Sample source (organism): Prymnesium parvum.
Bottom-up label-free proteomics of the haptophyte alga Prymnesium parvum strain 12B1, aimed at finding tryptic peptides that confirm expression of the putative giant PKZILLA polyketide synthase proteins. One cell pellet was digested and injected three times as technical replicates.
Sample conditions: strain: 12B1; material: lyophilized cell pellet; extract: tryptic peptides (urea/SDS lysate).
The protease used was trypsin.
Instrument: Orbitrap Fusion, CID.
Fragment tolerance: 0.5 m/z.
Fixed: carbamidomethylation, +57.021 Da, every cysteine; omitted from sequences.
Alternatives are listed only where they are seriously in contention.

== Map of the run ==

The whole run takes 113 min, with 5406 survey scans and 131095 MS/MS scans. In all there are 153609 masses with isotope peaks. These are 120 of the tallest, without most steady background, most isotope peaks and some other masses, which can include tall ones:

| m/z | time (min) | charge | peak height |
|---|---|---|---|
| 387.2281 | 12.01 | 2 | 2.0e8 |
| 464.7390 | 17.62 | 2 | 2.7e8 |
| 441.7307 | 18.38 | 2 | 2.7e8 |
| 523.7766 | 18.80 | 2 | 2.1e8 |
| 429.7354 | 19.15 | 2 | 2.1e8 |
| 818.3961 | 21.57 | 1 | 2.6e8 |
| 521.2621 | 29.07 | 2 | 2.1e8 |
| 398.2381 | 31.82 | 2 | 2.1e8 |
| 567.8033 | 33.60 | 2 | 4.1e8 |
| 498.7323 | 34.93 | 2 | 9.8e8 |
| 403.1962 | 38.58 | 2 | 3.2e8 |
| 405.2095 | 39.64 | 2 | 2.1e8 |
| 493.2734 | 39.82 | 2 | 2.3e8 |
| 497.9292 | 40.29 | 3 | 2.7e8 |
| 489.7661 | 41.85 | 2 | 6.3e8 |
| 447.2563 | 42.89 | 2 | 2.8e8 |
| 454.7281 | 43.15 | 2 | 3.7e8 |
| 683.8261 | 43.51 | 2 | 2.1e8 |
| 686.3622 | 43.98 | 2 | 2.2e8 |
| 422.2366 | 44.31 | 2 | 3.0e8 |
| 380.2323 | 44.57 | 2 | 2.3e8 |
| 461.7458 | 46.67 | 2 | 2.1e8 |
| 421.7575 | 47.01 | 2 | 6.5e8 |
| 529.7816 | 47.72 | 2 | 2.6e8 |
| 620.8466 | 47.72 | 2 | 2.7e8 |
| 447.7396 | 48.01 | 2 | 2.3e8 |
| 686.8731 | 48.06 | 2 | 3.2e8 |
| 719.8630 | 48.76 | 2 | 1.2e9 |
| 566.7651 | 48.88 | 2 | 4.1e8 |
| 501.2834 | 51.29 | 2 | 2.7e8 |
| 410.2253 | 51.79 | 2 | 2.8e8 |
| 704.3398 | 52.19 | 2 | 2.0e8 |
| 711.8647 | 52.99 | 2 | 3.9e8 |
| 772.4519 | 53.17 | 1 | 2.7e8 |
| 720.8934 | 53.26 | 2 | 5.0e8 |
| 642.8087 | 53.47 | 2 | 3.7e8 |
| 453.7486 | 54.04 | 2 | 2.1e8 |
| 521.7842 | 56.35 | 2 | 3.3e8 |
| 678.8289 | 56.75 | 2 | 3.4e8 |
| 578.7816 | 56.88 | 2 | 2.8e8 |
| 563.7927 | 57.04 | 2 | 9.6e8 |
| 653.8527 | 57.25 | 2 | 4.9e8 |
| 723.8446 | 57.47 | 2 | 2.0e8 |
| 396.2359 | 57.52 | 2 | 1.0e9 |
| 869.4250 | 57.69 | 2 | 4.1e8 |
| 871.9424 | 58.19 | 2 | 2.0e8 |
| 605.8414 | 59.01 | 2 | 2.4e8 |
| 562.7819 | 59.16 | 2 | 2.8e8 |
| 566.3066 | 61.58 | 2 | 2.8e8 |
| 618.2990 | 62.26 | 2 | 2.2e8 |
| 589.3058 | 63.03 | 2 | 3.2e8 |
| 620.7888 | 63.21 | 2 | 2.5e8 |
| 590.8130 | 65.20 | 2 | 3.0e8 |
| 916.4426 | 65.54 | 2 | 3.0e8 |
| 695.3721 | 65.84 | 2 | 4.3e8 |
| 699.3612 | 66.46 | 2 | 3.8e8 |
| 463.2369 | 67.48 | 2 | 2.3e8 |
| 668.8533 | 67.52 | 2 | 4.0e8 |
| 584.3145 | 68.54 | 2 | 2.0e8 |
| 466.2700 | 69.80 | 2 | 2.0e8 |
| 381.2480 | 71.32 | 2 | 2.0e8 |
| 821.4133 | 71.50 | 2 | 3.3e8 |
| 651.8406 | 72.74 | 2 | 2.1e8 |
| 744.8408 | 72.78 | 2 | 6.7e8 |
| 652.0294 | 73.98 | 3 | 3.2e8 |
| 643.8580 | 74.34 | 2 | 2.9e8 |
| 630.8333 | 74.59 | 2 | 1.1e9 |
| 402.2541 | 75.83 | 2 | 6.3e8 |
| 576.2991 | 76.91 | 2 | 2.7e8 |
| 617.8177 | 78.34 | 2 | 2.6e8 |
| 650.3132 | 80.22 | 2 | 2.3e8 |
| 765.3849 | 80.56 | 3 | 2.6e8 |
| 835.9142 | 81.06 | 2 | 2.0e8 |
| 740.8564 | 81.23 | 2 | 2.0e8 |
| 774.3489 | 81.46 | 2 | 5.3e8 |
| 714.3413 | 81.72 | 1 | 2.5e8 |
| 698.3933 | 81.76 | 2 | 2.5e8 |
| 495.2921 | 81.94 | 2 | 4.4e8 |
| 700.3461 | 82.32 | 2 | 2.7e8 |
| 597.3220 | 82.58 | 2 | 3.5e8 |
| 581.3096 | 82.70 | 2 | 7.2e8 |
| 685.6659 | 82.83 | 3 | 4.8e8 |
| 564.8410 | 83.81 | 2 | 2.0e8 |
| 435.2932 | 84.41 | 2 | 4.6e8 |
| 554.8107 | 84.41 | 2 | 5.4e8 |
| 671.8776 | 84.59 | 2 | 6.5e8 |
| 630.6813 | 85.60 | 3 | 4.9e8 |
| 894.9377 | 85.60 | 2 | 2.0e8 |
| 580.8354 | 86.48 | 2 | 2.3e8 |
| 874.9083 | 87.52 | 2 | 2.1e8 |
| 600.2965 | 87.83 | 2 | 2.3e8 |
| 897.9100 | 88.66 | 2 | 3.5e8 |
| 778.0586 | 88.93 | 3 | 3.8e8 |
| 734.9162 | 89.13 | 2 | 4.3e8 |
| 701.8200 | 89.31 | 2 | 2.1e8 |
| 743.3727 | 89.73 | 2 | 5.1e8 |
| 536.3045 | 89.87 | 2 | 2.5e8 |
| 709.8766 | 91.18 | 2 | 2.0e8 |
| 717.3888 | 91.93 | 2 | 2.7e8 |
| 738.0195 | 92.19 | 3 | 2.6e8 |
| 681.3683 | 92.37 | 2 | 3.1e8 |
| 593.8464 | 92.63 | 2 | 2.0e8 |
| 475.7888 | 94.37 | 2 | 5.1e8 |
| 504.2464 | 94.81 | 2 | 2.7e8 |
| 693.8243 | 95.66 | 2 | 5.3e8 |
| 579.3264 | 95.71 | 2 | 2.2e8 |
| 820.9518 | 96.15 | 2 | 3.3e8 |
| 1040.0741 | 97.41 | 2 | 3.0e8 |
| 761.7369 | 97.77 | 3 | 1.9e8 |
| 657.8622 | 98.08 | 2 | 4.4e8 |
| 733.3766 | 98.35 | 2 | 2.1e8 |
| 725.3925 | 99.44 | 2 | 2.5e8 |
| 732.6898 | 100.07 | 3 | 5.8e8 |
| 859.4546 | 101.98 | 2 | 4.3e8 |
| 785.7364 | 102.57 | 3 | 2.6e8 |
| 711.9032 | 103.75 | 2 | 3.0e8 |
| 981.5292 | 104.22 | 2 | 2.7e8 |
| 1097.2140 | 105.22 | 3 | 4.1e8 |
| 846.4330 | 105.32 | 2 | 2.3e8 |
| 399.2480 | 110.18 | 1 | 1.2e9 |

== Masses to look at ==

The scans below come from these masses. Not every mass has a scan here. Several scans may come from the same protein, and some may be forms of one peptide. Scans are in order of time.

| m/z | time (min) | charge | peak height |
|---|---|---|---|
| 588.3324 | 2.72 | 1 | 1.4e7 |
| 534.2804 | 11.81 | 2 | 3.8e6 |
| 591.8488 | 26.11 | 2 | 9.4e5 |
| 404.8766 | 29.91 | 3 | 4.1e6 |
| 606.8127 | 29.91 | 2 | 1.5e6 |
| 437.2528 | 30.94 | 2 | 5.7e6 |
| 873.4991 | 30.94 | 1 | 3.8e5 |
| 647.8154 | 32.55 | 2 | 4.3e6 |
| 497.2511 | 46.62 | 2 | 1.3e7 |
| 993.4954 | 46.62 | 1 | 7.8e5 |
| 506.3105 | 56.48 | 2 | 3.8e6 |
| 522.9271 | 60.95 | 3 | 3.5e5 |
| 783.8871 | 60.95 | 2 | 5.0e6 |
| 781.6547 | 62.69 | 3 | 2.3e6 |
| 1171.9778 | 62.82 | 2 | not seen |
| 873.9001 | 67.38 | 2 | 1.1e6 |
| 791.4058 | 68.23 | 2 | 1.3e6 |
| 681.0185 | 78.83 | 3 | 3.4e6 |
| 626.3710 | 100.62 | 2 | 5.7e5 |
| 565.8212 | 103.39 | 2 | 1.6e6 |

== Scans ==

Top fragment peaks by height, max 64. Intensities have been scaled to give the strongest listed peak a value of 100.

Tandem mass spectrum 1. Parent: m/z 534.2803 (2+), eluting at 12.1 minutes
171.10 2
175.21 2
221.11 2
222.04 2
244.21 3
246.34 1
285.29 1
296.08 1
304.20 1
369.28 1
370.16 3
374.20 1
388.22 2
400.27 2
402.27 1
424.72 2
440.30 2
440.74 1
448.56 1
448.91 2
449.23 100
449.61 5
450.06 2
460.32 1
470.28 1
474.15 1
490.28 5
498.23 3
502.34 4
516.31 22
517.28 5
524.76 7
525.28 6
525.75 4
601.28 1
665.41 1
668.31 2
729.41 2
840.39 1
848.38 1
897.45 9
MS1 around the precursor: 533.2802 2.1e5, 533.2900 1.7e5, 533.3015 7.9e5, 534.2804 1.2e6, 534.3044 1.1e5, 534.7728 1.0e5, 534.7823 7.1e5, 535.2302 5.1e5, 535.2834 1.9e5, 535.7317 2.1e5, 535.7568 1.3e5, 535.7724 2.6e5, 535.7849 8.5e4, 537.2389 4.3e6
Putative IDs: {"AVPAQNSPQR": "99%"}
From: Uncharacterized protein (AB1Y20_012707, A0AB34ILC9)
Annotation:
- y3, 400.27
- y8, 897.45
- y8-H2O²⁺, 440.30
- y8²⁺ or b5-H2O, 449.23
- precursor-H2O²⁺, 525.28

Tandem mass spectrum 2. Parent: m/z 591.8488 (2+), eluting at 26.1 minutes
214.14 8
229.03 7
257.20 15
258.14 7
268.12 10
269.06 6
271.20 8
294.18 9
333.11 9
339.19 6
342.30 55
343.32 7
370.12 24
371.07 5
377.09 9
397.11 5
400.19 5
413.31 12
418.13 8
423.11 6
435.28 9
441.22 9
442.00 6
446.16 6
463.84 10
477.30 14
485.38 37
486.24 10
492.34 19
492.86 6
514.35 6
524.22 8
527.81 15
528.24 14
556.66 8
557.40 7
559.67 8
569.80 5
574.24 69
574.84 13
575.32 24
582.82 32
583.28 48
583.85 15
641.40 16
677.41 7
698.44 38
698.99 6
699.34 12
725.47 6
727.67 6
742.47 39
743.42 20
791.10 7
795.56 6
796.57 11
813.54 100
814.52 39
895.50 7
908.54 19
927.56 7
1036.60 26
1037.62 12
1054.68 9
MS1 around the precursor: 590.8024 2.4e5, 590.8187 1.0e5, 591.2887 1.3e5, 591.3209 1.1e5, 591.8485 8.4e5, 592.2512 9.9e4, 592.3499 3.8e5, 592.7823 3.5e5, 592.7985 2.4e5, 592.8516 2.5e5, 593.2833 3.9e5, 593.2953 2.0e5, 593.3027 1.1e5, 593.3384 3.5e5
Putative IDs: {"AGAGIATRPLQK": "99%"}
From: Erythromycin biosynthesis protein CIII-like C-terminal domain-containing protein (AB1Y20_020626, A0AB34JVQ3)
Annotation:
- y4, 485.38
- y5, 641.40
- y6, 742.47
- y7, 813.54
- y8²⁺, 463.84
- y9²⁺, 492.34
- y10, 1054.68
- y10²⁺, 527.81
- b5, 370.12
- b6, 441.22
- b8, 698.44
- b10, 908.54
- b11, 1036.60
- y6-NH3, 725.47
- y7-NH3, 796.57
- b7-H2O, 524.22
- a5, 342.30
- a6, 413.31
- a7, 514.35
- b4 or y2-H2O, 257.20
- precursor-H2O²⁺, 583.28
- b5 M+1, 371.07
- y4 M+1, 486.24
- y6 M+1, 743.42
- y7 M+1, 814.52

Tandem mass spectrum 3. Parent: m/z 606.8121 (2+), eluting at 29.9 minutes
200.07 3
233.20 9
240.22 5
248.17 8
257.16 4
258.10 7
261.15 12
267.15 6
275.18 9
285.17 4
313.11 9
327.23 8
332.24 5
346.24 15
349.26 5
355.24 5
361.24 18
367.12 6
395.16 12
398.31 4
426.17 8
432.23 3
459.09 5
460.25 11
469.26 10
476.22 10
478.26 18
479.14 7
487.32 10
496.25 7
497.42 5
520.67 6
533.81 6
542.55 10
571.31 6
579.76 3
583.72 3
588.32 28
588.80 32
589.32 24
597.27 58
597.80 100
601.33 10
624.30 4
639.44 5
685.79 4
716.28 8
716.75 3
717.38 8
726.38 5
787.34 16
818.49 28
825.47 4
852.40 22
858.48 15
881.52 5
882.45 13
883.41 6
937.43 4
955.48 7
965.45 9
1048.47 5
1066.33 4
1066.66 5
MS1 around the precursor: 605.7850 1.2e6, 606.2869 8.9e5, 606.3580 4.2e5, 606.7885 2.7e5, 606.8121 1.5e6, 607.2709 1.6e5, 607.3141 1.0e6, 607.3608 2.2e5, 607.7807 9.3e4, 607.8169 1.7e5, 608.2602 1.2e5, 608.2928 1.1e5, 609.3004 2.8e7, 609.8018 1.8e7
Putative IDs: {"GAEHTQLDLTK": "99%"}
From: Uncharacterized protein (AB1Y20_012707, A0AB34ILC9)
Annotation:
- y2, 248.17
- y3, 361.24
- y4, 476.22
- y5, 589.32
- y6, 717.38
- y7, 818.49
- y8, 955.48
- b3, 258.10
- b4, 395.16
- b5, 496.25
- b6, 624.30
- b8, 852.40
- b9, 965.45
- y5-H2O, 571.31
- y8-H2O²⁺, 469.26
- b3-H2O, 240.22
- b10-H2O, 1048.47
- a4, 367.12
- y8²⁺ or b5-H2O, 478.26
- precursor-H2O²⁺, 597.80

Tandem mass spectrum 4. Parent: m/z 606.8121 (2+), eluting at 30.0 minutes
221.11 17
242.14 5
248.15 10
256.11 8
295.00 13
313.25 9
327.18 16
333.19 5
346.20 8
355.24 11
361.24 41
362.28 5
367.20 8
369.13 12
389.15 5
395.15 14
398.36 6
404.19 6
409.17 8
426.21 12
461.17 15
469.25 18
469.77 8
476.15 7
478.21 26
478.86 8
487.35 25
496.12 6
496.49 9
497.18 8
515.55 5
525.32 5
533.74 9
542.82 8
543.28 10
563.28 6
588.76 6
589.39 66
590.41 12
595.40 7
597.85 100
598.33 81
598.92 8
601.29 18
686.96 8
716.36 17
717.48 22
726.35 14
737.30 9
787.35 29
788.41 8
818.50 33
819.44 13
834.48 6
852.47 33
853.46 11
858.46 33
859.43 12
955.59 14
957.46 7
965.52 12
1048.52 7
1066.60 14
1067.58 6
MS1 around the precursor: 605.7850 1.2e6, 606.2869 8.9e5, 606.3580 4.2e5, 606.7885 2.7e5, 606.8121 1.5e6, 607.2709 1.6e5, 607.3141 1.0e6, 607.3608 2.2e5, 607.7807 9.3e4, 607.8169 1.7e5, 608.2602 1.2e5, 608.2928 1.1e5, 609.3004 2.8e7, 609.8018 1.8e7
Same precursor as scan 3 and at about the same time. The peaks in common include that scan's b8, b9, y2, y3, y5, y6, y7 and y8.
Putative IDs: {"GAEHTQLDLTK": "99%"}
From: Uncharacterized protein (AB1Y20_012707, A0AB34ILC9)
Annotation:
- y2, 248.15
- y3, 361.24
- y5, 589.39
- y6, 717.48
- y7, 818.50
- y8, 955.59
- y9²⁺, 542.82
- b4, 395.15
- b5, 496.12
- b7, 737.30
- b8, 852.47
- b9, 965.52
- b10, 1066.60
- b5-H2O, 478.21
- b8-H2O, 834.48
- b10-H2O, 1048.52
- a4, 367.20
- precursor-H2O²⁺, 597.85
- y3 M+1, 362.28
- y5 M+1, 590.41
- y7 M+1, 819.44
- b8 M+1, 853.46

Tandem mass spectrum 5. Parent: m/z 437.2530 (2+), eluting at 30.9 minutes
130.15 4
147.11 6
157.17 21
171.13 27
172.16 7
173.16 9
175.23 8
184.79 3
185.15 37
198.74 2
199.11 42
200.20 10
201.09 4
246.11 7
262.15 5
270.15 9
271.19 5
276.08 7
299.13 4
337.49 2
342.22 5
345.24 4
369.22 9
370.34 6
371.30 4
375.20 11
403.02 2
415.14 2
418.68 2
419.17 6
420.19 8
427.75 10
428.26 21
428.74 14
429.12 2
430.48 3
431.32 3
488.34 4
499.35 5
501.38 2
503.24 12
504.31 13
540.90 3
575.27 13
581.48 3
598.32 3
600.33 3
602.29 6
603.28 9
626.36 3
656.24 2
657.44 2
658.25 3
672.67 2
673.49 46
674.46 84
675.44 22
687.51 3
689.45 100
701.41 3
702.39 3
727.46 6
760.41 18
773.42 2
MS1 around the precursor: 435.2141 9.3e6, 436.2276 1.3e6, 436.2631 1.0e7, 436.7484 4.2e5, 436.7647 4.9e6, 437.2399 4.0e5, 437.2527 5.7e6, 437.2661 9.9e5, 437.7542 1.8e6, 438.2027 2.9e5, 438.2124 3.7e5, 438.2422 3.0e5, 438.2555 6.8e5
Putative IDs: {"LANSLVEK": "99%"}
From: NADH dehydrogenase [ubiquinone] 1 alpha subcomplex subunit 12 (AB1Y20_023374, A0AB34JD22)
Annotation:
- y1, 147.11
- y2, 276.08
- y3, 375.20
- y4, 488.34
- y5, 575.27
- y6, 689.45
- y7, 760.41
- b2, 185.15
- b3, 299.13
- b5, 499.35
- b6, 598.32
- b7, 727.46
- y1-NH3, 130.15
- b4-NH3, 369.22
- a2, 157.17
- precursor-H2O²⁺, 428.26

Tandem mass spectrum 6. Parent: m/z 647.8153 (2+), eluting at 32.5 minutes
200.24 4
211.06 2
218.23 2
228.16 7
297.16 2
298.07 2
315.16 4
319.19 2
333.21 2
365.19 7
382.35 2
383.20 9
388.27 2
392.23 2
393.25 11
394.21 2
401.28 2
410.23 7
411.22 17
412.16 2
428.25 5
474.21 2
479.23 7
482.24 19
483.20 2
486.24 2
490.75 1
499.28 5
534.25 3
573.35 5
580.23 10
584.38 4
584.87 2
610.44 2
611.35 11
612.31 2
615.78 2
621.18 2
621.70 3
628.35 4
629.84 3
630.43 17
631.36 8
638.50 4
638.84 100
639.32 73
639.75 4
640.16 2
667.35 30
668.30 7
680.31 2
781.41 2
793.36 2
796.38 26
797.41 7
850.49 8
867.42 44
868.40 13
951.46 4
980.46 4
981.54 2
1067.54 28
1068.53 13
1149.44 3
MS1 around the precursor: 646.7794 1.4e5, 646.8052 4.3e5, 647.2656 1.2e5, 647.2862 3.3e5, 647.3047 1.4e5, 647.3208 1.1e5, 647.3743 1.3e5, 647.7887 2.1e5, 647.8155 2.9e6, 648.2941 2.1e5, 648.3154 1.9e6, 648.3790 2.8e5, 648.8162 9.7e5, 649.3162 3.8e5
Putative IDs: {"QVSIAESTCTAK": "99%"}
From: Uncharacterized protein (AB1Y20_012707, A0AB34ILC9)
Annotation:
- y2, 218.23
- y3, 319.19
- y4, 479.23
- y5, 580.23
- y6, 667.35
- y7, 796.38
- y8, 867.42
- y9, 980.46
- y10, 1067.54
- y10²⁺, 534.25
- b2, 228.16
- b3, 315.16
- b4, 428.25
- b5, 499.28
- b6, 628.35
- b3-H2O, 297.16
- b4-H2O, 410.23
- b4-NH3, 411.22
- b5-NH3, 482.24
- b6-NH3, 611.35
- precursor-H2O²⁺, 638.84
- b4-NH3 M+1, 412.16
- b5-NH3 M+1, 483.20
- b6-NH3 M+1, 612.31
- y6 M+1, 668.30
- y7 M+1, 797.41
- y8 M+1, 868.40
- y9 M+1, 981.54
- y10 M+1, 1068.53

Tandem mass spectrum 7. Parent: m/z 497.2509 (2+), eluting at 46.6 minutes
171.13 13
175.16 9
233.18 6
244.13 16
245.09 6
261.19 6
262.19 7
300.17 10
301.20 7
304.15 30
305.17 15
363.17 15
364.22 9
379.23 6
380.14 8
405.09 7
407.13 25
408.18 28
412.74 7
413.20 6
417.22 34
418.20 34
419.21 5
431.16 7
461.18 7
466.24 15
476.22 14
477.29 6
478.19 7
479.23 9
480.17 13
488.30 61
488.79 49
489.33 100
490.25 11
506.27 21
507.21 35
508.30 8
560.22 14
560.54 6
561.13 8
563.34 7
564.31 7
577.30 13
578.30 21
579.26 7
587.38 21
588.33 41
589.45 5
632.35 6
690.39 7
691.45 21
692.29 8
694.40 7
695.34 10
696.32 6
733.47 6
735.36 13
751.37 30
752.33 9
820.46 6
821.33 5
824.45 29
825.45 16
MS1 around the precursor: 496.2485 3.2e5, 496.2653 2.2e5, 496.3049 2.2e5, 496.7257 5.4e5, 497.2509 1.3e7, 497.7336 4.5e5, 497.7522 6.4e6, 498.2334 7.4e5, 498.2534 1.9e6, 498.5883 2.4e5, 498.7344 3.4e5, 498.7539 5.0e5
Putative IDs: {"GGEYVALER": "98%"}
From: AMP-dependent synthetase/ligase domain-containing protein (AB1Y20_017771, A0AB34JMP8)
Annotation:
- y1, 175.16
- y2, 304.15
- y3, 417.22
- y5, 587.38
- b3, 244.13
- b4, 407.13
- b5, 506.27
- b6, 577.30
- b7, 690.39
- y6-NH3, 733.47
- a4, 379.23

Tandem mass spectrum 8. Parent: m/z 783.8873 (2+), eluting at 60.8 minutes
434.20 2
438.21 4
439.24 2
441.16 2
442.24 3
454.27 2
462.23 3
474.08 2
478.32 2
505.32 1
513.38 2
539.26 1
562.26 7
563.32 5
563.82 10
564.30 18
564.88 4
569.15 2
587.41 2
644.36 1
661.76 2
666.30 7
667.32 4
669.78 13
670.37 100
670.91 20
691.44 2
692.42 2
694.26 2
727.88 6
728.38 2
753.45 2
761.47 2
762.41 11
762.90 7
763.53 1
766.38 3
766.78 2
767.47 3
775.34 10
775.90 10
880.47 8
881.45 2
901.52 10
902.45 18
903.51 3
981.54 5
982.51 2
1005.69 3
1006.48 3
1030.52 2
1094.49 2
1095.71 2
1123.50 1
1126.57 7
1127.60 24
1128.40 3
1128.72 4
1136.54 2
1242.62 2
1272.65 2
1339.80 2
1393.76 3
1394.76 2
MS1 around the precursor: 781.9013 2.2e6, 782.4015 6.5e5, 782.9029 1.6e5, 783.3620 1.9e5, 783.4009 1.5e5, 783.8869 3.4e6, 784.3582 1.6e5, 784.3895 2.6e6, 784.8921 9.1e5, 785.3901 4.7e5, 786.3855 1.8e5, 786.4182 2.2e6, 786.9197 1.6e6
Putative IDs: {"LDPDPQPLEGAATSR": "99%"}
From: Uncharacterized protein (AB1Y20_012707, A0AB34ILC9)
Annotation:
- y4, 434.20
- y6, 562.26
- y7, 691.44
- y9, 901.52
- y11, 1126.57
- y11²⁺, 564.30
- y13²⁺, 669.78
- b4, 441.16
- b6, 666.30
- y9-H2O²⁺, 442.24
- b6 M+1, 667.32

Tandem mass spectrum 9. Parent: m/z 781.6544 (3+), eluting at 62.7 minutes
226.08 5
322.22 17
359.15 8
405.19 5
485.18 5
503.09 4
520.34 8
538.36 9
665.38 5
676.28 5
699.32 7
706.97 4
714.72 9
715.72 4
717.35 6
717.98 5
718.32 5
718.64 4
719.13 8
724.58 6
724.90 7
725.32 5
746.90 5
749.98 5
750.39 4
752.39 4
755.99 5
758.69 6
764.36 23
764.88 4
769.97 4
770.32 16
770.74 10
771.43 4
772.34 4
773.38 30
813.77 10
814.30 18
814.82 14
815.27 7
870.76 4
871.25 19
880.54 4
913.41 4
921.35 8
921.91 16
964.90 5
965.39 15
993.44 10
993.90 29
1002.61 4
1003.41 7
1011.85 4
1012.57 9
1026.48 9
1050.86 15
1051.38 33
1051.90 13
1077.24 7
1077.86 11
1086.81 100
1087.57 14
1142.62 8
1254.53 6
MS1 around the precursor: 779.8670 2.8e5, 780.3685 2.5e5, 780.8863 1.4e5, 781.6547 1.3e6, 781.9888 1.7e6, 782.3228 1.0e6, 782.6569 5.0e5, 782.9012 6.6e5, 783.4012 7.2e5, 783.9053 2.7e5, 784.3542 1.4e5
Putative IDs: {"ATADGSTLSLHTDDCSNCDFR": "90%"}
From: Uncharacterized protein (AB1Y20_012707, A0AB34ILC9)
Annotation:
- y2, 322.22
- y12²⁺, 770.32
- y13²⁺, 814.30
- y18²⁺, 1050.86
- b4, 359.15
- b6, 503.09
- b8, 717.35
- b15²⁺, 773.38
- b3-H2O, 226.08
- b6-H2O, 485.18
- b8-H2O, 699.32
- b15-H2O²⁺, 764.36

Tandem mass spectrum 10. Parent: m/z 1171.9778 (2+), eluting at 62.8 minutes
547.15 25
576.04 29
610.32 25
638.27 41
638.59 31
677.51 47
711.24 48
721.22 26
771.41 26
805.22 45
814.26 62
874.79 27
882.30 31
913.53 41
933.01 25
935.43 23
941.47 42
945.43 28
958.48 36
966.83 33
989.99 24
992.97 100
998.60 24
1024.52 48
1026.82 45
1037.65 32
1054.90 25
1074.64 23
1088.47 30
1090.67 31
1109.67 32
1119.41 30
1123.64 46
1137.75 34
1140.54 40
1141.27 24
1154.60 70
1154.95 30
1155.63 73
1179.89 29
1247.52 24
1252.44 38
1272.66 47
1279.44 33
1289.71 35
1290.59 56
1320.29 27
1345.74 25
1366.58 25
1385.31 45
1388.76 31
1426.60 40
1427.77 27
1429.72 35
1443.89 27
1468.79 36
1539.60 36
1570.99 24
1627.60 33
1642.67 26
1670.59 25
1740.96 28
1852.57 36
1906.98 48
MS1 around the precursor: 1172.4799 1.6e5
Putative IDs: {"ATADGSTLSLHTDDCSNCDFR": "90%"}
From: Uncharacterized protein (AB1Y20_012707, A0AB34ILC9)
Annotation:
- y5, 711.24
- y7, 958.48
- y10, 1289.71
- y11, 1426.60
- y12, 1539.60
- y13²⁺, 814.26
- y17²⁺, 992.97
- b12, 1155.63
- b18, 1906.98
- y11 M+1, 1427.77

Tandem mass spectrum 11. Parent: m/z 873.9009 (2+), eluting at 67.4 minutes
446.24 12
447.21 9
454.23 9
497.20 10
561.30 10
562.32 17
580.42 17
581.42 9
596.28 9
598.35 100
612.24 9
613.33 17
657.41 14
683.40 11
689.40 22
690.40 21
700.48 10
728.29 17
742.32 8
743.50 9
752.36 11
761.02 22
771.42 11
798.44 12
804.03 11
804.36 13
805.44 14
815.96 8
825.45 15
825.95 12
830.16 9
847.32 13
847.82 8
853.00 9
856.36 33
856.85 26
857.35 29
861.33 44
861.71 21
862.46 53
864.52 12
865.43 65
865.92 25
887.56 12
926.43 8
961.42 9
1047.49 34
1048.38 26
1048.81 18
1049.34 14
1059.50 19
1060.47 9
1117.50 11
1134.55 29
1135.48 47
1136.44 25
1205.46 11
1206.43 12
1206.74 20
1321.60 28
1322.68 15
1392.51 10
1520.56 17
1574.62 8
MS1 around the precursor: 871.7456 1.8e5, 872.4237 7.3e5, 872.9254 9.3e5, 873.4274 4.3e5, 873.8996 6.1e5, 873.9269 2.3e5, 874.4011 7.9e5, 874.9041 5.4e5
Putative IDs: {"VQQADASWGDGADSLAR": "99%"}
From: Erythromycin biosynthesis protein CIII-like C-terminal domain-containing protein (AB1Y20_020626, A0AB34JVQ3)
Annotation:
- y4, 446.24
- y5, 561.30
- y7, 689.40
- y8, 804.36
- y9, 861.33
- y10, 1047.49
- y11, 1134.55
- y12, 1205.46
- b6, 613.33
- b7, 700.48
- y11-NH3, 1117.50
- b6-NH3, 596.28
- b7-NH3, 683.40
- b9-NH3, 926.43
- y10 M+1, 1048.38

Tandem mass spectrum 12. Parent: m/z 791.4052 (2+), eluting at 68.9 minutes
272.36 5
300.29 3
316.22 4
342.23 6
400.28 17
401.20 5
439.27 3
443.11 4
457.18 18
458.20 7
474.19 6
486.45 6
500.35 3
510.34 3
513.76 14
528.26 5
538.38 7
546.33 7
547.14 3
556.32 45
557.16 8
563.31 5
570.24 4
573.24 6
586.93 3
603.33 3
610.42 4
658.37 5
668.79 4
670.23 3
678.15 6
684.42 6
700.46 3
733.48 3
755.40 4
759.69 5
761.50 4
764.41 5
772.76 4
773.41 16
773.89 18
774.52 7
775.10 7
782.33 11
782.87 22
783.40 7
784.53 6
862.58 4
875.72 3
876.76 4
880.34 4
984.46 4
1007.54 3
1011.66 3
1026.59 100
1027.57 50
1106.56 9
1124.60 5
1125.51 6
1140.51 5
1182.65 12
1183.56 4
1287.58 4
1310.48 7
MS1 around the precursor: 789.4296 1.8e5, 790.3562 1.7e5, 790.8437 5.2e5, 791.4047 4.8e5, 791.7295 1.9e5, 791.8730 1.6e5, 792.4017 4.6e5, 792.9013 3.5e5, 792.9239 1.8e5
Putative IDs: {"DVIEVPPDAATPTTR": "90%"}
From: Uncharacterized protein (AB1Y20_012707, A0AB34ILC9)
Annotation:
- y4, 474.19
- y10, 1026.59
- y10²⁺, 513.76
- y11, 1125.51
- y11²⁺, 563.31
- y13²⁺, 684.42
- b4, 457.18
- b5, 556.32
- b10, 1007.54
- b4-H2O, 439.27
- b5-H2O, 538.38
- a3, 300.29
- a5, 528.26
- precursor-H2O²⁺, 782.33
- b4 M+1, 458.20
- b5 M+1, 557.16
- y10 M+1, 1027.57

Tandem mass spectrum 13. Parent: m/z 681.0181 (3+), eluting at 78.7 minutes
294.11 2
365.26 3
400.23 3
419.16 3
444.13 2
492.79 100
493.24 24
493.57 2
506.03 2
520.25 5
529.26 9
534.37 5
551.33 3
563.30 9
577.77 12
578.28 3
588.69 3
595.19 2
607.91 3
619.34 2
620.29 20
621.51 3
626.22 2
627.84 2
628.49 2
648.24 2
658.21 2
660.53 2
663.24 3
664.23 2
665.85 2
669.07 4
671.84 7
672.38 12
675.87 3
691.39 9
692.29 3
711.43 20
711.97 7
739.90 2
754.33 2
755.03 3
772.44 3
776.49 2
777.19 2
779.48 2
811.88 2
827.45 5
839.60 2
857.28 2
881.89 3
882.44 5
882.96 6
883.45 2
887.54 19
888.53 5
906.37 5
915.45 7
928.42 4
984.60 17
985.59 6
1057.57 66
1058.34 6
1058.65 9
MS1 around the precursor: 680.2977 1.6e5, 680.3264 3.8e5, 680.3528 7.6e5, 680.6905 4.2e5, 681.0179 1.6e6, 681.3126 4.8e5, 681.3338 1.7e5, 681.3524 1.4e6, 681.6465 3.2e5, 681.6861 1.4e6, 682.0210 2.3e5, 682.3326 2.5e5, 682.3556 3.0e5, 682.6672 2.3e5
Putative IDs: {"YDVRPPVTEPPVAGGSFPR": "99%"}
From: Uncharacterized protein (AB1Y20_012707, A0AB34ILC9)
Annotation:
- y5, 563.30
- y6, 620.29
- y7, 691.39
- y9, 887.54
- y10, 984.60
- y10²⁺, 492.79
- y12²⁺, 607.91
- b4, 534.37
- b7, 827.45
- b8, 928.42
- b9, 1057.57
- b9²⁺, 529.26
- b10²⁺, 577.77
- b12²⁺, 675.87
- b14²⁺, 739.90
- y8-H2O, 772.44
- b13²⁺ or b6-NH3, 711.43
- y7 M+1, 692.29
- y9 M+1, 888.53
- y10 M+1, 985.59

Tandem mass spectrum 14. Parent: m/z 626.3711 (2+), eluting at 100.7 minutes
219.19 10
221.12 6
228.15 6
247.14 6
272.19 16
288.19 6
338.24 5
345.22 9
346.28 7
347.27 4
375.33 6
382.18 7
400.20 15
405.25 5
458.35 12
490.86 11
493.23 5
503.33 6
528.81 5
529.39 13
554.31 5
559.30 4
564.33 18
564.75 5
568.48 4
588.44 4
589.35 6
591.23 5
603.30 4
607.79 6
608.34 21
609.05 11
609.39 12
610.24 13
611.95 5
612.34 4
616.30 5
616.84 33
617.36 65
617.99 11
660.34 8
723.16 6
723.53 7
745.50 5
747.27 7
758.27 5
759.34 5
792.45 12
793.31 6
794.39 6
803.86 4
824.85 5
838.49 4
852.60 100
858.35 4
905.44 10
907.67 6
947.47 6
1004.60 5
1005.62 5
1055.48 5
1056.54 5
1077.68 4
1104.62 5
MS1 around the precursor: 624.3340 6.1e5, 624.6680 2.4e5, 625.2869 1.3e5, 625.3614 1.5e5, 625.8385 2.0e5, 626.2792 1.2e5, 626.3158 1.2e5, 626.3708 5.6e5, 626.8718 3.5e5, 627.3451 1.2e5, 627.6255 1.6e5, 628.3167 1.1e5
Putative IDs: {"GDVQPLLALGLR": "99%"}
From: Erythromycin biosynthesis protein CIII-like C-terminal domain-containing protein (AB1Y20_020626, A0AB34JVQ3)
Annotation:
- y2, 288.19
- y3, 345.22
- y4, 458.35
- y5, 529.39
- y8, 852.60
- y9²⁺, 490.86
- b3, 272.19
- b4, 400.20
- b6, 610.24
- b7, 723.53
- b8, 794.39
- b9, 907.67
- b11, 1077.68
- b4-H2O, 382.18
- b10-NH3, 947.47
- precursor-H2O²⁺, 617.36

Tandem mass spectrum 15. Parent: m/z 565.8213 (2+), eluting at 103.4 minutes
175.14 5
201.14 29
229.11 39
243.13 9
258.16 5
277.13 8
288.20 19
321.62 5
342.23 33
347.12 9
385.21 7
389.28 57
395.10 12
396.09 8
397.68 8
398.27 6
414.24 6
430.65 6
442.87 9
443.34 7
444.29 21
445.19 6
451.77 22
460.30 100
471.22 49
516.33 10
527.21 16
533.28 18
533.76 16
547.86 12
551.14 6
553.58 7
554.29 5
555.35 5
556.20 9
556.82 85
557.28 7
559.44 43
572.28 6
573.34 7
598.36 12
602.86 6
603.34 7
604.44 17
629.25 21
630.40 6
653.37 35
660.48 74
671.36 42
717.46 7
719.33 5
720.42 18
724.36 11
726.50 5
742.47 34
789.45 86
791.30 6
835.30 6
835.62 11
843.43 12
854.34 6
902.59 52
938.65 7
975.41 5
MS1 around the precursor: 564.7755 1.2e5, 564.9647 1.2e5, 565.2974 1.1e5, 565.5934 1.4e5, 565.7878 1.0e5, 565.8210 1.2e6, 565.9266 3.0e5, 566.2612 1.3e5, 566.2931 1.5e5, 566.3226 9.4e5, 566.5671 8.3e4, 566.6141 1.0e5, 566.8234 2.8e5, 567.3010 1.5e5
Putative IDs: {"DLLETVATLR": "99%"}
From: sphinganine-1-phosphate aldolase (AB1Y20_008105, A0AB34ISR1)
Annotation:
- y1, 175.14
- y2, 288.20
- y3, 389.28
- y4, 460.30
- y5, 559.44
- y6, 660.48
- y7, 789.45
- y8, 902.59
- y8²⁺, 451.77
- b2, 229.11
- b3, 342.23
- b4, 471.22
- b5, 572.28
- b6, 671.36
- b7, 742.47
- b8, 843.43
- y8-H2O²⁺, 442.87
- b5-H2O, 554.29
- b6-H2O, 653.37
- b7-H2O, 724.36
- b9-H2O, 938.65
- a2, 201.14
- precursor-H2O²⁺, 556.82

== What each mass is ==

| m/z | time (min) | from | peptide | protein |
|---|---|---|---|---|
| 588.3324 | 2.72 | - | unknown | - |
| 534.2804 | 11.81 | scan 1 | AVPAQNSPQR | Uncharacterized protein (A0AB34ILC9) |
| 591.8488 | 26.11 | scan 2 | AGAGIATRPLQK | Erythromycin biosynthesis protein CIII-like C-terminal domain-containing protein (A0AB34JVQ3) |
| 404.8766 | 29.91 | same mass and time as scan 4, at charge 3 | GAEHTQLDLTK | Uncharacterized protein (A0AB34ILC9) |
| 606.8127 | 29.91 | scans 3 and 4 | GAEHTQLDLTK | Uncharacterized protein (A0AB34ILC9) |
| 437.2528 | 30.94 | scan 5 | LANSLVEK | NADH dehydrogenase [ubiquinone] 1 alpha subcomplex subunit 12 (A0AB34JD22) |
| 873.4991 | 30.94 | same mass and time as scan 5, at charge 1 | LANSLVEK | NADH dehydrogenase [ubiquinone] 1 alpha subcomplex subunit 12 (A0AB34JD22) |
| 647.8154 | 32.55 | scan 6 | QVSIAESTCTAK | Uncharacterized protein (A0AB34ILC9) |
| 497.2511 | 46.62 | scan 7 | GGEYVALER | AMP-dependent synthetase/ligase domain-containing protein (A0AB34JMP8) |
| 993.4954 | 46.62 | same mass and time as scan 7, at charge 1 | GGEYVALER | AMP-dependent synthetase/ligase domain-containing protein (A0AB34JMP8) |
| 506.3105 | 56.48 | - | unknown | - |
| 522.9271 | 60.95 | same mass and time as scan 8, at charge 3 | LDPDPQPLEGAATSR | Uncharacterized protein (A0AB34ILC9) |
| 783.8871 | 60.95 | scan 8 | LDPDPQPLEGAATSR | Uncharacterized protein (A0AB34ILC9) |
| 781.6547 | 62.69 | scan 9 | ATADGSTLSLHTDDCSNCDFR | Uncharacterized protein (A0AB34ILC9) |
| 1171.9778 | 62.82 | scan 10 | ATADGSTLSLHTDDCSNCDFR | Uncharacterized protein (A0AB34ILC9) |
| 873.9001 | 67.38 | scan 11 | VQQADASWGDGADSLAR | Erythromycin biosynthesis protein CIII-like C-terminal domain-containing protein (A0AB34JVQ3) |
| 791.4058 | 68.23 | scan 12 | DVIEVPPDAATPTTR | Uncharacterized protein (A0AB34ILC9) |
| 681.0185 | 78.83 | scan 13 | YDVRPPVTEPPVAGGSFPR | Uncharacterized protein (A0AB34ILC9) |
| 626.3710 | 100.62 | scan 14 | GDVQPLLALGLR | Erythromycin biosynthesis protein CIII-like C-terminal domain-containing protein (A0AB34JVQ3) |
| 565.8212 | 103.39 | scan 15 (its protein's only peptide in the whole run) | DLLETVATLR | sphinganine-1-phosphate aldolase (A0AB34ISR1) (rests on one peptide) |

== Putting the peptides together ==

- Scans 1, 3, 4, 6, 8, 9, 10, 12 and 13: 7 peptides of Uncharacterized protein (AB1Y20_012707, A0AB34ILC9). These scans cover residues 39-59, 63-72, 157-168, 300-314, 337-351, 436-446 and 459-477 of its 766 residues.
- Scans 2, 11 and 14: 3 peptides of Erythromycin biosynthesis protein CIII-like C-terminal domain-containing protein (AB1Y20_020626, A0AB34JVQ3). These scans cover residues 16-27, 255-271 and 397-408 of its 506 residues.